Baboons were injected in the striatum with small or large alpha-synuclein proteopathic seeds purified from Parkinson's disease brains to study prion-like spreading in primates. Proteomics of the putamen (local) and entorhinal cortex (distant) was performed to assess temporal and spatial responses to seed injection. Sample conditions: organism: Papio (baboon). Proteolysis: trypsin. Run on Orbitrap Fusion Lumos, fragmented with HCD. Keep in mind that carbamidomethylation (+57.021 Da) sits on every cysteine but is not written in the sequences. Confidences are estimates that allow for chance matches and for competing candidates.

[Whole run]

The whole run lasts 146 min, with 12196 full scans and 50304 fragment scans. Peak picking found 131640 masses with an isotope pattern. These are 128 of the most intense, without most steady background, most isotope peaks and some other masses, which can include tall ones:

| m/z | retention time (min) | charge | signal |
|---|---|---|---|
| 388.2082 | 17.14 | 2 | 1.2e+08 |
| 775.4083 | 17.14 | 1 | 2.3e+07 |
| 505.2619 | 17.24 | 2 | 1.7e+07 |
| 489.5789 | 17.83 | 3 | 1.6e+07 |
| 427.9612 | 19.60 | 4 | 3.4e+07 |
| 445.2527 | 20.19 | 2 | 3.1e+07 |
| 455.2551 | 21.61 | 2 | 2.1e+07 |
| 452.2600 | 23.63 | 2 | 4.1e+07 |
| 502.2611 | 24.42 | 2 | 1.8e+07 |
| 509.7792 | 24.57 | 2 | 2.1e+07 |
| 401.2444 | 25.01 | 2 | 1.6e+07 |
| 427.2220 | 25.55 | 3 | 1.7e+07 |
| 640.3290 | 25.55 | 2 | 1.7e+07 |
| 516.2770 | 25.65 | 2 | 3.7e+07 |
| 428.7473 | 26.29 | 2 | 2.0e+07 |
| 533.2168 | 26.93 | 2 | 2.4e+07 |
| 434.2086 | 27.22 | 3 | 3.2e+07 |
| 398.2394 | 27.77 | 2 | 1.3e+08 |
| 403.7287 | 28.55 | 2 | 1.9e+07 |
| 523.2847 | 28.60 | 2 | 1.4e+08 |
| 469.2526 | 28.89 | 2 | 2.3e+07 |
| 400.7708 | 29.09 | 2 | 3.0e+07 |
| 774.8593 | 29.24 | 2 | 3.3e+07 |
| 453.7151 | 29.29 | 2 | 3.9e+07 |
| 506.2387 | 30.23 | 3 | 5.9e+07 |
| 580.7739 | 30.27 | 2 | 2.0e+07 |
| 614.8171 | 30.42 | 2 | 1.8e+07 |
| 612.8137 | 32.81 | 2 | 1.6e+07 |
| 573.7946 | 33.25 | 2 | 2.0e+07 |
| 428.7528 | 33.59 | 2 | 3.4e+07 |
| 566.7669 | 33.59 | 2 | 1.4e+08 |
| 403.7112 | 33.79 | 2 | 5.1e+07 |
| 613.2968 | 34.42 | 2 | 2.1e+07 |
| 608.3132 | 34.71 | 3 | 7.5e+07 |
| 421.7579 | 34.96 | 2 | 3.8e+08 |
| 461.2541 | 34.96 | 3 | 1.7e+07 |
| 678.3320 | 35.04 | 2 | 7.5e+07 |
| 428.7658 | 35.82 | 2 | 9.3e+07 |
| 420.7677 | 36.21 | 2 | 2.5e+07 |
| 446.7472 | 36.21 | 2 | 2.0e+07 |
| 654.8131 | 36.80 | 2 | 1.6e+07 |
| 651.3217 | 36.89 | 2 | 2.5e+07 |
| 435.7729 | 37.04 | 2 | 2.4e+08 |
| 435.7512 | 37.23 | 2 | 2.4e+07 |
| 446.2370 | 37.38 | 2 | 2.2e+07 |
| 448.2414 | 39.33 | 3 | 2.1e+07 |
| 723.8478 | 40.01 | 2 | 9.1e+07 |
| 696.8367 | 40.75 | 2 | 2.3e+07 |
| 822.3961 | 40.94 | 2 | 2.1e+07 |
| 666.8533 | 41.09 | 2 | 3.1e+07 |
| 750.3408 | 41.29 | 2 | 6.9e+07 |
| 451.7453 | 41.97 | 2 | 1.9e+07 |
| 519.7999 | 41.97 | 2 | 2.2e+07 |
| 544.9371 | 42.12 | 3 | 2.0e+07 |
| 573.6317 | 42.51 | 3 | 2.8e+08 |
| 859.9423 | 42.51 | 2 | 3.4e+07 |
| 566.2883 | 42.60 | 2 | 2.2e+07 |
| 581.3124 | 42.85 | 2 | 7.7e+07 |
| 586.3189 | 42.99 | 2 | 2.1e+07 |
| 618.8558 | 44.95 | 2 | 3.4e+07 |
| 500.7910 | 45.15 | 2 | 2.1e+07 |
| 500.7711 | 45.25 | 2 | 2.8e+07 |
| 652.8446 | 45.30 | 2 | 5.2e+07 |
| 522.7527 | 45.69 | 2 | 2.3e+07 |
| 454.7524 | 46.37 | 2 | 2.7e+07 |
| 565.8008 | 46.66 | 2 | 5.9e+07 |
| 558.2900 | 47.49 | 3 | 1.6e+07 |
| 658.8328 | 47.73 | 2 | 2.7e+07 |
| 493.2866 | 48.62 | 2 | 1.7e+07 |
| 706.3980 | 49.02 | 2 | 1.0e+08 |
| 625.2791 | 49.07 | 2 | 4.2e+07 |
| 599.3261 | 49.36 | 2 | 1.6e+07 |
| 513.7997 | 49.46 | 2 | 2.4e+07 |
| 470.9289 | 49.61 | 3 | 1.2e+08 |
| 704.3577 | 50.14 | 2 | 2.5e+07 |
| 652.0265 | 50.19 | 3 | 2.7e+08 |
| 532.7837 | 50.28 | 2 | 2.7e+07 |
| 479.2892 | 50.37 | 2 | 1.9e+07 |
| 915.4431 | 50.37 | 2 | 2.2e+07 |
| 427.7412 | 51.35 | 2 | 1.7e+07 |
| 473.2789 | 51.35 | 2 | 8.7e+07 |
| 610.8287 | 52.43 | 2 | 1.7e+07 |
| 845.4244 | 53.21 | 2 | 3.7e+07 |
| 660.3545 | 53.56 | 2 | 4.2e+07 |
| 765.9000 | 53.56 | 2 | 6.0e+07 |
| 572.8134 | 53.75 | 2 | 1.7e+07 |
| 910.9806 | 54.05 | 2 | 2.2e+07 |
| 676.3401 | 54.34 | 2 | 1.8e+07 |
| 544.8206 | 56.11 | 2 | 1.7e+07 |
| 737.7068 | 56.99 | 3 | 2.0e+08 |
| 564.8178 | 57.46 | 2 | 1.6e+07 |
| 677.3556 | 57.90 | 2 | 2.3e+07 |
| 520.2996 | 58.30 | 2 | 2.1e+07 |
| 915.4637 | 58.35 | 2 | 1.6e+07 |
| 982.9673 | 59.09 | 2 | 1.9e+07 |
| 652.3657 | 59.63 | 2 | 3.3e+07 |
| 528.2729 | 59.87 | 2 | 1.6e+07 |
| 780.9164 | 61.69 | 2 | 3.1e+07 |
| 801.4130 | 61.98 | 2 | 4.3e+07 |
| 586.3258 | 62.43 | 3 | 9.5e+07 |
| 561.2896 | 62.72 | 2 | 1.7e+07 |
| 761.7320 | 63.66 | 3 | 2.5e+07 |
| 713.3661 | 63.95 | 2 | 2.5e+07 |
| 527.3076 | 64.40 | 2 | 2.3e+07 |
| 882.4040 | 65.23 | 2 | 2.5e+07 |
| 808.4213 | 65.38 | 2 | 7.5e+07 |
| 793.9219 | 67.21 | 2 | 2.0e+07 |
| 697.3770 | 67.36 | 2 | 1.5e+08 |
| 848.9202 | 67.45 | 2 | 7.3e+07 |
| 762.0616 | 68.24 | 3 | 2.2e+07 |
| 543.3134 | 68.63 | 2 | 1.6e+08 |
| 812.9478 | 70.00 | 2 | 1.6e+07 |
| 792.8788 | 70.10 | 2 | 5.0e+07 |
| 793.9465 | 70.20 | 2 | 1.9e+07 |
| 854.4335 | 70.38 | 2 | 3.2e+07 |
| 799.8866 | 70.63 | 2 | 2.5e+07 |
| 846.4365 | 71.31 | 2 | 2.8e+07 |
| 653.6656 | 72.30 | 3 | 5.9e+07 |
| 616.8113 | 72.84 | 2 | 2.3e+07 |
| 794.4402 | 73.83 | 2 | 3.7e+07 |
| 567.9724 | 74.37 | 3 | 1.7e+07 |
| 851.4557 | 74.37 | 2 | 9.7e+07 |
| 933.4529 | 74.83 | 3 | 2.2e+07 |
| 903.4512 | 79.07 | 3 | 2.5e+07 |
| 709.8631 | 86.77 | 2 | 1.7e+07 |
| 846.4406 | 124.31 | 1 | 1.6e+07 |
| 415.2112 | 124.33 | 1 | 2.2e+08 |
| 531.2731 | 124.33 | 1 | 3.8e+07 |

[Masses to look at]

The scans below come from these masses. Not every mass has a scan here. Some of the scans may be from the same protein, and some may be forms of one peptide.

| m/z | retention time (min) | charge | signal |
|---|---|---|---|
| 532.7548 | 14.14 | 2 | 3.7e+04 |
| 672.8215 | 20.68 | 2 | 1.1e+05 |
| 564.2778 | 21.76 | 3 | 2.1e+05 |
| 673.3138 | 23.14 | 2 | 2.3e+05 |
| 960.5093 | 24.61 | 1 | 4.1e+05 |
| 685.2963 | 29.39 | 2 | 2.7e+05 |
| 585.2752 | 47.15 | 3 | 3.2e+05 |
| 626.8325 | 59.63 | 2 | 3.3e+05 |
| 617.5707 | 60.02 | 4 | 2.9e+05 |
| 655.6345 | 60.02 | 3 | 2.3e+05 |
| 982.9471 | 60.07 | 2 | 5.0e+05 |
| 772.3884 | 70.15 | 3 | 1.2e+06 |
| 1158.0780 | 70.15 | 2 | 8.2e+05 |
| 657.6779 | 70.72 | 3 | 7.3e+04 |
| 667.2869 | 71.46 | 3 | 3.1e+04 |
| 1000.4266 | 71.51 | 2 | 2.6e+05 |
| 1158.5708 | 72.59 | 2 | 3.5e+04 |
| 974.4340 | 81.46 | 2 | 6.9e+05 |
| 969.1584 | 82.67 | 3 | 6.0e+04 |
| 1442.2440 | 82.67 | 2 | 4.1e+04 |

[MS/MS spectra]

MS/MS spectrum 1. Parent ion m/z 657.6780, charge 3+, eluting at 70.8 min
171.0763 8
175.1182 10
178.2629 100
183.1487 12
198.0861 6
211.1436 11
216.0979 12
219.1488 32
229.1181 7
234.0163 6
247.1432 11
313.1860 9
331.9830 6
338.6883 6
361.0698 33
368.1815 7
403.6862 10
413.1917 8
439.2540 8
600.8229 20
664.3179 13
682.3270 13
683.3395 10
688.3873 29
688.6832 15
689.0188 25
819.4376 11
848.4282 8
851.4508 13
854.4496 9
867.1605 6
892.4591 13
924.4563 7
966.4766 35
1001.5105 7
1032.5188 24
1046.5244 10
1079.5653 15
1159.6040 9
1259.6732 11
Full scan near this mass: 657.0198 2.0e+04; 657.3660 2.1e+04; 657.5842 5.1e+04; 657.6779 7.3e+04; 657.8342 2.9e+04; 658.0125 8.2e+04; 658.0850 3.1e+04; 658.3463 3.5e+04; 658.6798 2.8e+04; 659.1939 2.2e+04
Best match: QHFPATPLLDYALEVEK (fairly confident, 90%)
Protein: ATP-citrate synthase (ACLY, A0A2I3M8B0, Papio anubis)
Annotated peaks:
413.1917  b3
439.2540  int PLLD
664.3179  b6-H2O
682.3270  b6
688.3873  y6
848.4282  b15²⁺
851.4508  y7
892.4591  b8
966.4766  y8
1079.5653  y9

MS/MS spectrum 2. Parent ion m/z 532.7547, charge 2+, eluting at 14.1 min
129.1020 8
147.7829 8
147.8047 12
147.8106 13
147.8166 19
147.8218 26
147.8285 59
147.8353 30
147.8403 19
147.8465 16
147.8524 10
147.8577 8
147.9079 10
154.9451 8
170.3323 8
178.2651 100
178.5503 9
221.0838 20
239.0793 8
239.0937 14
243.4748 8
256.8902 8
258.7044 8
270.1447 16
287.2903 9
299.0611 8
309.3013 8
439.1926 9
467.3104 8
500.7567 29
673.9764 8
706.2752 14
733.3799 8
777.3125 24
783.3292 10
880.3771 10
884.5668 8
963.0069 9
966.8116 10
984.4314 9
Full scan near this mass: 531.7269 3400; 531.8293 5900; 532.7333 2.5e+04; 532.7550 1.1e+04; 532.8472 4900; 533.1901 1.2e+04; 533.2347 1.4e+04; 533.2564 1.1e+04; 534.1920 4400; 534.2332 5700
Best match: KM(ox)ADEDALR (fairly confident, 90%)
Protein: E3 ubiquitin protein ligase (RNF20, A0A096P101, Papio anubis)
Annotated peaks:
500.7567  precursor-CH4SO²⁺
706.2752  b6
777.3125  b7

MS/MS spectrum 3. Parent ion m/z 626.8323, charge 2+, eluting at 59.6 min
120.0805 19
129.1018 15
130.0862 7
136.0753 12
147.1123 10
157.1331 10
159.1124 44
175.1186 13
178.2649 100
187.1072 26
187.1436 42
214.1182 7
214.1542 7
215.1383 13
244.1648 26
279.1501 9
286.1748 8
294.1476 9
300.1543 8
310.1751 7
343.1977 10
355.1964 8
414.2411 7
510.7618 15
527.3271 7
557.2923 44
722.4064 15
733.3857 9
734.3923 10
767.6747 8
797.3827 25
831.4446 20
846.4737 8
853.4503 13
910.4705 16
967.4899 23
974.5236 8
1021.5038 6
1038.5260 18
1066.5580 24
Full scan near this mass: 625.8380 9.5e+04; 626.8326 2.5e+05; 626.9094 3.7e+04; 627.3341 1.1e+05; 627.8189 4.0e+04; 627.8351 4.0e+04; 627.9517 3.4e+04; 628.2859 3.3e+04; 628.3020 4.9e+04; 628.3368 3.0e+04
Best match: SVVNMADIIYK (confident, 99%)
Protein: ADAM metallopeptidase domain 22 (ADAM22, A0A2I3M499, Papio anubis)
Annotated peaks:
129.1018  y1-H2O
130.0862  y1-NH3
136.0753  immonium Y
147.1123  y1
159.1124  a2
187.1072  b2
286.1748  b3
300.1543  int ADI
310.1751  y2
722.4064  y6
853.4503  y7
967.4899  y8
1066.5580  y9

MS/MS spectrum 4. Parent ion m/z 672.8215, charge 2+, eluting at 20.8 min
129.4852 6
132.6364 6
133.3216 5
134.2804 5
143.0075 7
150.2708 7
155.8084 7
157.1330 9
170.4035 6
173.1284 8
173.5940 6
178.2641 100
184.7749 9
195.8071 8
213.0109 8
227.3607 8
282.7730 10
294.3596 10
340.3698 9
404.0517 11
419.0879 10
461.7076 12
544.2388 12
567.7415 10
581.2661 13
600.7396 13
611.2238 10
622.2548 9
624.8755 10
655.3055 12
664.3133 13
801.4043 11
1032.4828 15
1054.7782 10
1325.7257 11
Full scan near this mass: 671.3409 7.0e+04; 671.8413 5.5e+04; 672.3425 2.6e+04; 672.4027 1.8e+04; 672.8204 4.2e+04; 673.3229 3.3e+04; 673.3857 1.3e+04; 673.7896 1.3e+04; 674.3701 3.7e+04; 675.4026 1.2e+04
Best match: VNGDASPAAAESGAK (tentative, 60%); alternatively another sequence or form (tentative, 40%)
Protein: Myristoylated alanine-rich C-kinase substrate (MARCKS, A0A8I5NF96, Papio anubis), if the peptide is right
Annotated peaks:
544.2388  b6
664.3133  precursor-NH3²⁺
801.4043  y9

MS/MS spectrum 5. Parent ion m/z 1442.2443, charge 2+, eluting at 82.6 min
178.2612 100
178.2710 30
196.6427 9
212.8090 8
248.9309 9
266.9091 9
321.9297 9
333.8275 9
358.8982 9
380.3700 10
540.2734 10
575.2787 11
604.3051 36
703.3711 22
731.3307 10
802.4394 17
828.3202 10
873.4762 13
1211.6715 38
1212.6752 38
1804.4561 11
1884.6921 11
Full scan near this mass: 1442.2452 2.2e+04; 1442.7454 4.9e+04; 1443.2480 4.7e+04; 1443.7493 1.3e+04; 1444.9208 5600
Best match: LQDAFSAIGQNADLDLPQIAVVGGQSAGK (tentative, 60%); alternatively another sequence or form (tentative, 40%)
Protein: Dynamin-1 (DNM1, A0A096P0L7, Papio anubis), if the peptide is right
Annotated peaks:
575.2787  b5
604.3051  y7
703.3711  y8
802.4394  y9
873.4762  y10
1211.6715  y13
1212.6752  y13+i

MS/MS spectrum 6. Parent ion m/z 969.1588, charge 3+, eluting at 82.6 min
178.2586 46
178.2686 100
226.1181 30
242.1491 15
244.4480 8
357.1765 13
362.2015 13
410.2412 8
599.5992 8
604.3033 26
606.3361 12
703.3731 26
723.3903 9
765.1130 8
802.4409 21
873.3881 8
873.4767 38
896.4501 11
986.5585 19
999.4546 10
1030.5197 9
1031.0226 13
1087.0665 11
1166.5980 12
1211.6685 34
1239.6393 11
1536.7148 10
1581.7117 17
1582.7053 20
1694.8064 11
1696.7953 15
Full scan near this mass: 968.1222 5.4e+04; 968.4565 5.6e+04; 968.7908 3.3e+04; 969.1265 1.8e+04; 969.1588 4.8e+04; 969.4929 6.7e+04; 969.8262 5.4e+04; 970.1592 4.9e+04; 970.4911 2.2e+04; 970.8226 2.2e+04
Best match: LQDAFSAIGQNADLDLPQIAVVGGQSAGK, carrying a sodium ion in place of a proton (+21.982 Da) at an undetermined site (tentative, 40%); alternatively another sequence or form (tentative, 60%)
Protein: Dynamin-1 (DNM1, A0A096P0L7, Papio anubis), if the peptide is right
Annotated peaks:
226.1181  int PQ
242.1491  b2
357.1765  b3
362.2015  y4
410.2412  int PQIA
604.3033  y7
606.3361  y13²⁺
703.3731  y8
802.4409  y9
873.4767  y10
986.5585  y11
1030.5197  y21²⁺
1031.0226  y21²⁺+i
1087.0665  y22²⁺
1211.6685  y13
1239.6393  y25²⁺
1581.7117  b15
1582.7053  b15+i
1694.8064  b16

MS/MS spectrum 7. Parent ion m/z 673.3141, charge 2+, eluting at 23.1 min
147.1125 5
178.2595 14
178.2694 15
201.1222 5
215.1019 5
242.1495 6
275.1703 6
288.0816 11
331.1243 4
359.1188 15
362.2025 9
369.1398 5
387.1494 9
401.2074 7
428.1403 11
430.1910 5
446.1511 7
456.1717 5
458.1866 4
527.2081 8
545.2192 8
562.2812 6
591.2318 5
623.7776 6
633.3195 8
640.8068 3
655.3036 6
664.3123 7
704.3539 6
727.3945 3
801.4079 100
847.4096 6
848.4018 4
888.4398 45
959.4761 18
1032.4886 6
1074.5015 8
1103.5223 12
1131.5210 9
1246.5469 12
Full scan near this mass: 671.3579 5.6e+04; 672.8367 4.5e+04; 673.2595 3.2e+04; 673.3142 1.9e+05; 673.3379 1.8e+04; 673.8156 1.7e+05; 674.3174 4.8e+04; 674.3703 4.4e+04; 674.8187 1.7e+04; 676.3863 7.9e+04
Best match: VN(deam)GDASPAAAESGAK (confident, 99%)
Protein: Myristoylated alanine-rich C-kinase substrate (MARCKS, A0A8I5NF96, Papio anubis)
Annotated peaks:
147.1125  y1
201.1222  y2-NH3
215.1019  b2
275.1703  y3
288.0816  int N(deam)GD
331.1243  int GDAS
359.1188  int N(deam)GDA
362.2025  y4
369.1398  b4-H2O
387.1494  b4
401.2074  y9²⁺
430.1910  a5
458.1866  b5
527.2081  b6-H2O
545.2192  b6
562.2812  y6
623.7776  y14²⁺
633.3195  y7
664.3123  precursor-H2O²⁺
704.3539  y8
801.4079  y9
888.4398  y10
959.4761  y11
1074.5015  y12
1131.5210  y13
1246.5469  y14

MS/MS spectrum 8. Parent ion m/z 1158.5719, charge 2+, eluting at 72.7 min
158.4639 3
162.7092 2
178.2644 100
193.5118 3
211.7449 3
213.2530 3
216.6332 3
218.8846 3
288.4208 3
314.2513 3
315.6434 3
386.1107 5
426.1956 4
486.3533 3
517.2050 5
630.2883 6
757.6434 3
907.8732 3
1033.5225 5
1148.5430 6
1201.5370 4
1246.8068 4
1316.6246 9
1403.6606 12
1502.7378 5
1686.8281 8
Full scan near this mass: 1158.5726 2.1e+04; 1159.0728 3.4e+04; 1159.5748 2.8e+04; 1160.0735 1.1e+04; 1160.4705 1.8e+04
Best match: ENCLILAVSPAN(deam)SDLANSDALK (leaning, 80%); alternatively ENCLILAVSPANSDLAN(deam)SDALK (doubtful, 10%)
These differ only in where the modification sits.
Protein: Dynamin-1 (DNM1, A0A096P0L7, Papio anubis)
Annotated peaks (first sequence):
386.1107  b3-H2O
517.2050  b4
630.2883  b5
1033.5225  y10
1148.5430  y11
1316.6246  y13
1403.6606  y14
1502.7378  y15
1686.8281  y17

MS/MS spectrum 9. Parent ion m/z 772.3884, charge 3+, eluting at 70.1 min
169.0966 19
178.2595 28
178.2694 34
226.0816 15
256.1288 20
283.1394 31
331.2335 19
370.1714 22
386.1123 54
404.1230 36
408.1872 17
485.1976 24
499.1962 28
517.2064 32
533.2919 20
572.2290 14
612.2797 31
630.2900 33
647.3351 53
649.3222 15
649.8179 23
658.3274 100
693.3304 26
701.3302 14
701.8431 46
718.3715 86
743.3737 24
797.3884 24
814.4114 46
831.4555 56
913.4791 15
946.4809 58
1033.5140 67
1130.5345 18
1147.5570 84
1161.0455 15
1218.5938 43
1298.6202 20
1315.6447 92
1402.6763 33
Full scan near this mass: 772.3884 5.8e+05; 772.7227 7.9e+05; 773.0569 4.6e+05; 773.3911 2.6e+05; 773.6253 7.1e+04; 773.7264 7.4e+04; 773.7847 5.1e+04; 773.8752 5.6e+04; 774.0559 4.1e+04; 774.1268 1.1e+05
Best match: ENCLILAVSPANSDLANSDALK (confident, 99%)
Protein: Dynamin-1 (DNM1, A0A096P0L7, Papio anubis)
Annotated peaks:
169.0966  int PA
226.0816  b2-H2O
256.1288  int SPA
283.1394  int PAN
331.2335  y3
370.1714  int SPAN
386.1123  b3-H2O
404.1230  b3
485.1976  int PANSD
499.1962  b4-H2O
517.2064  b4
533.2919  y5
612.2797  b5-H2O
630.2900  b5
647.3351  y6
649.3222  y13-H2O²⁺
649.8179  y13-NH3²⁺
658.3274  y13²⁺
693.3304  y14-NH3²⁺
701.8431  y14²⁺
718.3715  y7
743.3737  b6
797.3884  b7-NH3
814.4114  b7
831.4555  y8
913.4791  b8
946.4809  y9
1033.5140  y10
1130.5345  y11-NH3
1147.5570  y11
1218.5938  y12
1298.6202  y13-NH3
1315.6447  y13
1402.6763  y14

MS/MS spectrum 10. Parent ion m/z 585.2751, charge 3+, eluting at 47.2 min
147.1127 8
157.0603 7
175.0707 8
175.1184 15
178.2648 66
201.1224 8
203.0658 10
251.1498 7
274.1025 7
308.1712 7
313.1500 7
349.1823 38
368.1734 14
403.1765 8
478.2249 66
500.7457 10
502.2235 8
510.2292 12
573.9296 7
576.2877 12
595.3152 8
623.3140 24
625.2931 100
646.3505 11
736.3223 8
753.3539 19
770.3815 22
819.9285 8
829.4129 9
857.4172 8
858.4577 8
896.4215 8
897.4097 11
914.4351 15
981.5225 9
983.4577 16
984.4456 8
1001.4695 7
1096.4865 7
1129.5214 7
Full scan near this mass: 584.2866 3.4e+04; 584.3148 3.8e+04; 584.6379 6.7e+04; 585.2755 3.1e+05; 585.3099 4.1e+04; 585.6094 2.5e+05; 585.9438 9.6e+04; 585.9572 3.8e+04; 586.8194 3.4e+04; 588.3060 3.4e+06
Best match: SDAVHLFSGSQFESSR (confident, 99%)
Protein: ADAM metallopeptidase domain 22 (ADAM22, A0A2I3M499, Papio anubis)
Annotated peaks:
175.0707  a2
175.1184  y1
203.0658  b2
251.1498  int HL
274.1025  b3
308.1712  int AVH
313.1500  y5²⁺
349.1823  y3
368.1734  y6-H2O²⁺
478.2249  y4
510.2292  b5
595.3152  a6
623.3140  b6
625.2931  y5
736.3223  y6-NH3
753.3539  y6
770.3815  b7
857.4172  b8
896.4215  b9-H2O
897.4097  y8
914.4351  b9
983.4577  b10-H2O
984.4456  y9
1001.4695  b10
1129.5214  b11

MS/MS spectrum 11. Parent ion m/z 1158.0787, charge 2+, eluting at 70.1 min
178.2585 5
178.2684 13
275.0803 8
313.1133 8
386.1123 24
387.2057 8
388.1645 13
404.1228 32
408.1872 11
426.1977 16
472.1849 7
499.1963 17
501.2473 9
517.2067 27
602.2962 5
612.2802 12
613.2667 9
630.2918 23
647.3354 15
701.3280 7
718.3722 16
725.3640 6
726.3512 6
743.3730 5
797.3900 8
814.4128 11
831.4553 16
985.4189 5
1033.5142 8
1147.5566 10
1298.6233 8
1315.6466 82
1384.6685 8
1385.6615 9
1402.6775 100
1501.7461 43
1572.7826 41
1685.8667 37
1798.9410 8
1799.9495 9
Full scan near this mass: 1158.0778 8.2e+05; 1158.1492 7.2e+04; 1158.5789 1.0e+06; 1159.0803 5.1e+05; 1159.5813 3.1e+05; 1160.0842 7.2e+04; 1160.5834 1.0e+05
The same neutral mass as scan 9, at another charge and at about the same time. Recurring here: scan 9's b7, y6, y7, y8, y10, y11, y13 and y14.
Best match: ENCLILAVSPANSDLANSDALK (confident, 99%)
Protein: Dynamin-1 (DNM1, A0A096P0L7, Papio anubis)
Annotated peaks:
275.0803  int NC
386.1123  b3-H2O
387.2057  int CLI
388.1645  int NCL
404.1228  b3
499.1963  b4-H2O
501.2473  int NCLI
517.2067  b4
602.2962  a5
612.2802  b5-H2O
613.2667  b5-NH3
630.2918  b5
647.3354  y6
718.3722  y7
725.3640  b6-H2O
726.3512  b6-NH3
743.3730  b6
797.3900  b7-NH3
814.4128  b7
831.4553  y8
1033.5142  y10
1147.5566  y11
1298.6233  y13-NH3
1315.6466  y13
1384.6685  y14-H2O
1385.6615  y14-NH3
1402.6775  y14
1501.7461  y15
1572.7826  y16
1685.8667  y17
1798.9410  y18
1799.9495  y18+i

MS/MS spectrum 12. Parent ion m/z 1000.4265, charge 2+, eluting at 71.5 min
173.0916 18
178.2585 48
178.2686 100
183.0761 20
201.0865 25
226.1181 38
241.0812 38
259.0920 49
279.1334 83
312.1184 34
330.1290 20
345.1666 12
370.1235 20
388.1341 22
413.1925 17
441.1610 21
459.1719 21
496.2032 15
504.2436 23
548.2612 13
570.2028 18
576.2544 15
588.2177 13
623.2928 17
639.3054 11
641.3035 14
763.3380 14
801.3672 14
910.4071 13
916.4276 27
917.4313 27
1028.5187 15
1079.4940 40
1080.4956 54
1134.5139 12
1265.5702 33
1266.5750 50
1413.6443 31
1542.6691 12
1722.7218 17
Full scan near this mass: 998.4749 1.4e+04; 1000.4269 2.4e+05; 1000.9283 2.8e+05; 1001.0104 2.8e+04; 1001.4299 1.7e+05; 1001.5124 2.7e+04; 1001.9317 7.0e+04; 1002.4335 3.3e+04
Best match: EAEEEFWYFQHPQPY (confident, 99%)
Protein: NADH dehydrogenase [ubiquinone] 1 beta subcomplex subunit 9 (NDUFB9, A0A8I5MUP4, Papio anubis)
Annotated peaks:
173.0916  a2
183.0761  b2-H2O
201.0865  b2
279.1334  y2
312.1184  b3-H2O
330.1290  b3
370.1235  int EEE-H2O
388.1341  int EEE
413.1925  int FQH
441.1610  b4-H2O
459.1719  b4
504.2436  y4
570.2028  b5-H2O
576.2544  int YFQH
588.2177  b5
641.3035  y5
916.4276  y7
917.4313  y7+i
1079.4940  y8
1080.4956  y8+i
1265.5702  y9
1266.5750  y9+i

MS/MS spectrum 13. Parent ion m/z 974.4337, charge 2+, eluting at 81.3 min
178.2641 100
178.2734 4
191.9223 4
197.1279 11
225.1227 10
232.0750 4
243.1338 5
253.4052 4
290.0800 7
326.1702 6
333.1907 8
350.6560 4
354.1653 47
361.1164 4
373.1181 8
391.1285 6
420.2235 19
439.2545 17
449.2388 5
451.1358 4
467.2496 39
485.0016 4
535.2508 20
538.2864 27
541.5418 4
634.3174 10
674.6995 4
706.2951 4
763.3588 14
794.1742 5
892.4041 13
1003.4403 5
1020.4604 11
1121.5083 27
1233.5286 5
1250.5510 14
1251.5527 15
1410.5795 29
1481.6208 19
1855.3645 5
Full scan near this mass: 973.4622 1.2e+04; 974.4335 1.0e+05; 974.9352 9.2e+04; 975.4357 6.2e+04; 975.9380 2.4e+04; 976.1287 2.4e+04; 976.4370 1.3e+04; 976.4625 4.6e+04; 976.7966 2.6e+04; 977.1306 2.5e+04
Best match: (pyro)-QLELACETQEEVDSWK (confident, 99%)
Protein: Dynamin-1 (DNM1, A0A096P0L7, Papio anubis)
Annotated peaks:
197.1279  a2
225.1227  b2
232.0750  int AC
243.1338  int LE
290.0800  int CE
326.1702  a3
333.1907  y2
354.1653  b3
361.1164  int ACE
373.1181  int CET-H2O
391.1285  int CET
420.2235  y3
439.2545  a4
449.2388  b4-H2O
467.2496  b4
535.2508  y4
538.2864  b5
634.3174  y5
763.3588  y6
892.4041  y7
1003.4403  y8-NH3
1020.4604  y8
1121.5083  y9
1233.5286  y10-NH3
1250.5510  y10
1251.5527  y10+i
1410.5795  y11
1481.6208  y12

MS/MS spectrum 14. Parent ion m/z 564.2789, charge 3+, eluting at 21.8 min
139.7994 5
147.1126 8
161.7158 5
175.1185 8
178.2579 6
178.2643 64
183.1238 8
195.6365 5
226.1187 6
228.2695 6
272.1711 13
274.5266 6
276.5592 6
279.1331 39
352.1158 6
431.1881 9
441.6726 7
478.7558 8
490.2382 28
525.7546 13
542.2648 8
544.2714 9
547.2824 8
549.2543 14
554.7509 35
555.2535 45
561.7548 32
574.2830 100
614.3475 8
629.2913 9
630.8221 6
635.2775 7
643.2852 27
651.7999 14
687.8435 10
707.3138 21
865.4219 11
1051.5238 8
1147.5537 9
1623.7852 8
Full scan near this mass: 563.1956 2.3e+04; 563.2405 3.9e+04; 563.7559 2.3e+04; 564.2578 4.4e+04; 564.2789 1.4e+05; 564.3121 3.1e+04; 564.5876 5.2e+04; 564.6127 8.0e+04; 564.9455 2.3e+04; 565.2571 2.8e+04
Best match: STQNLPAGGPASHSNPR (confident, 99%)
Protein: Centrosomal protein of 41 kDa (CEP41, A0A2I3M874, Papio anubis)
Annotated peaks:
175.1185  y1
226.1187  int PAG
272.1711  y2
431.1881  b4
490.2382  y10²⁺
525.7546  y11²⁺
544.2714  b5
574.2830  y12²⁺
630.8221  y13²⁺
687.8435  y14²⁺
865.4219  y8
1147.5537  y12

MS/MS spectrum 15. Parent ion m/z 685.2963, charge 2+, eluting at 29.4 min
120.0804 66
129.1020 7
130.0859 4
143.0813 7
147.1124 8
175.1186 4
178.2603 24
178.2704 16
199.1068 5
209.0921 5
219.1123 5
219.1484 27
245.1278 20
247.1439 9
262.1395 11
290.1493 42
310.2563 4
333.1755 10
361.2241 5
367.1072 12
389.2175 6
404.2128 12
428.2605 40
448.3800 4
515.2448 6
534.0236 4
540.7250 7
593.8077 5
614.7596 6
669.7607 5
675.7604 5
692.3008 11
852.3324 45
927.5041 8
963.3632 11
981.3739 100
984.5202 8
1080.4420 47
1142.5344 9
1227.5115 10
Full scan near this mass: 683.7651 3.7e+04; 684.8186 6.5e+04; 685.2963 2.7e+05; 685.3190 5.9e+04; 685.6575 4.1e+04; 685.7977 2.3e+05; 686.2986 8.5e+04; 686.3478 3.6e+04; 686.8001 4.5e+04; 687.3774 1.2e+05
Best match: AAFVECCQAADK (confident, 99%)
Protein: Albumin (ALB, A0A096MVE5, Papio anubis)
Annotated peaks:
120.0804  immonium F
129.1020  y1-H2O
130.0859  y1-NH3
143.0813  b2
147.1124  y1
219.1123  int AF
219.1484  int FV-CO
247.1439  int FV
262.1395  y2
290.1493  b3
333.1755  y3
361.2241  a4
389.2175  b4
404.2128  y4
515.2448  y5-NH3
540.7250  y9²⁺
692.3008  y6
852.3324  y7
963.3632  y8-H2O
981.3739  y8
1080.4420  y9
1227.5115  y10

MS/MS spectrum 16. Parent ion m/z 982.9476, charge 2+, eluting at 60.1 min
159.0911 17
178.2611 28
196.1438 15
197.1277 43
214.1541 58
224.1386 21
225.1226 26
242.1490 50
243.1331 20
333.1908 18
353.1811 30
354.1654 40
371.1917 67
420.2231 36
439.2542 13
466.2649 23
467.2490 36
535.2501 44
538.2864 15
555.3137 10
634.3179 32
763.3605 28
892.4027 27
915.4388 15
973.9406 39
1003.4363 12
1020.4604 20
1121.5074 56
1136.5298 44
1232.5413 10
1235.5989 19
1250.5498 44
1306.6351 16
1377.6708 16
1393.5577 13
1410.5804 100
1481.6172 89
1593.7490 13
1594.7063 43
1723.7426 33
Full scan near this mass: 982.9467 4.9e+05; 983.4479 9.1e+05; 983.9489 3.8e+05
Relative to scan 13, the neutral mass is about 17.03 Da heavier. Recurring here: that scan's y5, y6, y7, y8, y9, y10, y11 and y12. Moved by the same mass: scan 13's b2 to 242.1490, b3 to 371.1917, b5 to 555.3137.
Best match: QLELACETQEEVDSWK (confident, 99%)
Protein: Dynamin-1 (DNM1, A0A096P0L7, Papio anubis)
Annotated peaks:
159.0911  immonium W
214.1541  a2
224.1386  b2-H2O
225.1226  b2-NH3
242.1490  b2
243.1331  int LE
333.1908  y2
353.1811  b3-H2O
354.1654  b3-NH3
371.1917  b3
420.2231  y3
466.2649  b4-H2O
467.2490  b4-NH3
535.2501  y4
538.2864  b5-NH3
555.3137  b5
634.3179  y5
763.3605  y6
892.4027  y7
973.9406  precursor-H2O²⁺
1003.4363  y8-NH3
1020.4604  y8
1121.5074  y9
1232.5413  y10-H2O
1250.5498  y10
1393.5577  y11-NH3
1410.5804  y11
1481.6172  y12
1594.7063  y13
1723.7426  y14
Apparently also in the isolation window: GTGGVDTAAVGGVFDVSNADR [z=2] - y11 1136.5298, y12 1235.5989, y13 1306.6351, y14 1377.6708, y16 1593.7490

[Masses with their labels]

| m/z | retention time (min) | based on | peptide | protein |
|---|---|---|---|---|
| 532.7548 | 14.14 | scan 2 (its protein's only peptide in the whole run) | KM(ox)ADEDALR | RNF20 (rests on one peptide) |
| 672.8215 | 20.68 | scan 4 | VNGDASPAAAESGAK (uncertain) | MARCKS, if the peptide is right |
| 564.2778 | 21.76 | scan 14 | STQNLPAGGPASHSNPR | CEP41 |
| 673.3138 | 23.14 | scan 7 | VN(deam)GDASPAAAESGAK | MARCKS |
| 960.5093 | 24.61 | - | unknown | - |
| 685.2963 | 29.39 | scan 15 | AAFVECCQAADK | ALB |
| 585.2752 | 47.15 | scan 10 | SDAVHLFSGSQFESSR | ADAM22 |
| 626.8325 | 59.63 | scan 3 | SVVNMADIIYK | ADAM22 |
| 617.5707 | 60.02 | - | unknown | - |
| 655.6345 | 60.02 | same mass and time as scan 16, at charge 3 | QLELACETQEEVDSWK | DNM1 |
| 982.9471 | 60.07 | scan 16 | QLELACETQEEVDSWK | DNM1 |
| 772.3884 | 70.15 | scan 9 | ENCLILAVSPANSDLANSDALK | DNM1 |
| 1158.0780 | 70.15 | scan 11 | ENCLILAVSPANSDLANSDALK | DNM1 |
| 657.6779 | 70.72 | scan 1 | QHFPATPLLDYALEVEK | ACLY |
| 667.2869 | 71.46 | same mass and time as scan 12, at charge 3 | EAEEEFWYFQHPQPY | NDUFB9 |
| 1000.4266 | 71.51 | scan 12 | EAEEEFWYFQHPQPY | NDUFB9 |
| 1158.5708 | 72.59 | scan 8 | ENCLILAVSPAN(deam)SDLANSDALK (site uncertain) | DNM1 |
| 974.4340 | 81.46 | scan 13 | (pyro)-QLELACETQEEVDSWK | DNM1 |
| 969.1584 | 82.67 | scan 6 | LQDAFSAIGQNADLDLPQIAVVGGQSAGK, carrying a sodium ion in place of a proton (+21.982 Da) at an undetermined site (only a guess) | DNM1, if the peptide is right |
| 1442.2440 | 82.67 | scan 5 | LQDAFSAIGQNADLDLPQIAVVGGQSAGK (uncertain) | DNM1, if the peptide is right |

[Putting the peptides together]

- Scans 3 and 10: 2 peptides of ADAM metallopeptidase domain 22 (ADAM22, A0A2I3M499, Papio anubis). These scans cover residues 268-278 and 324-339 of its 947 residues.
- Scans 8, 9, 11, 13 and 16: 2 peptides of Dynamin-1 (DNM1, A0A096P0L7, Papio anubis). These scans cover residues 167-188 and 602-617 of its 864 residues. Scans 5 and 6 may belong here too.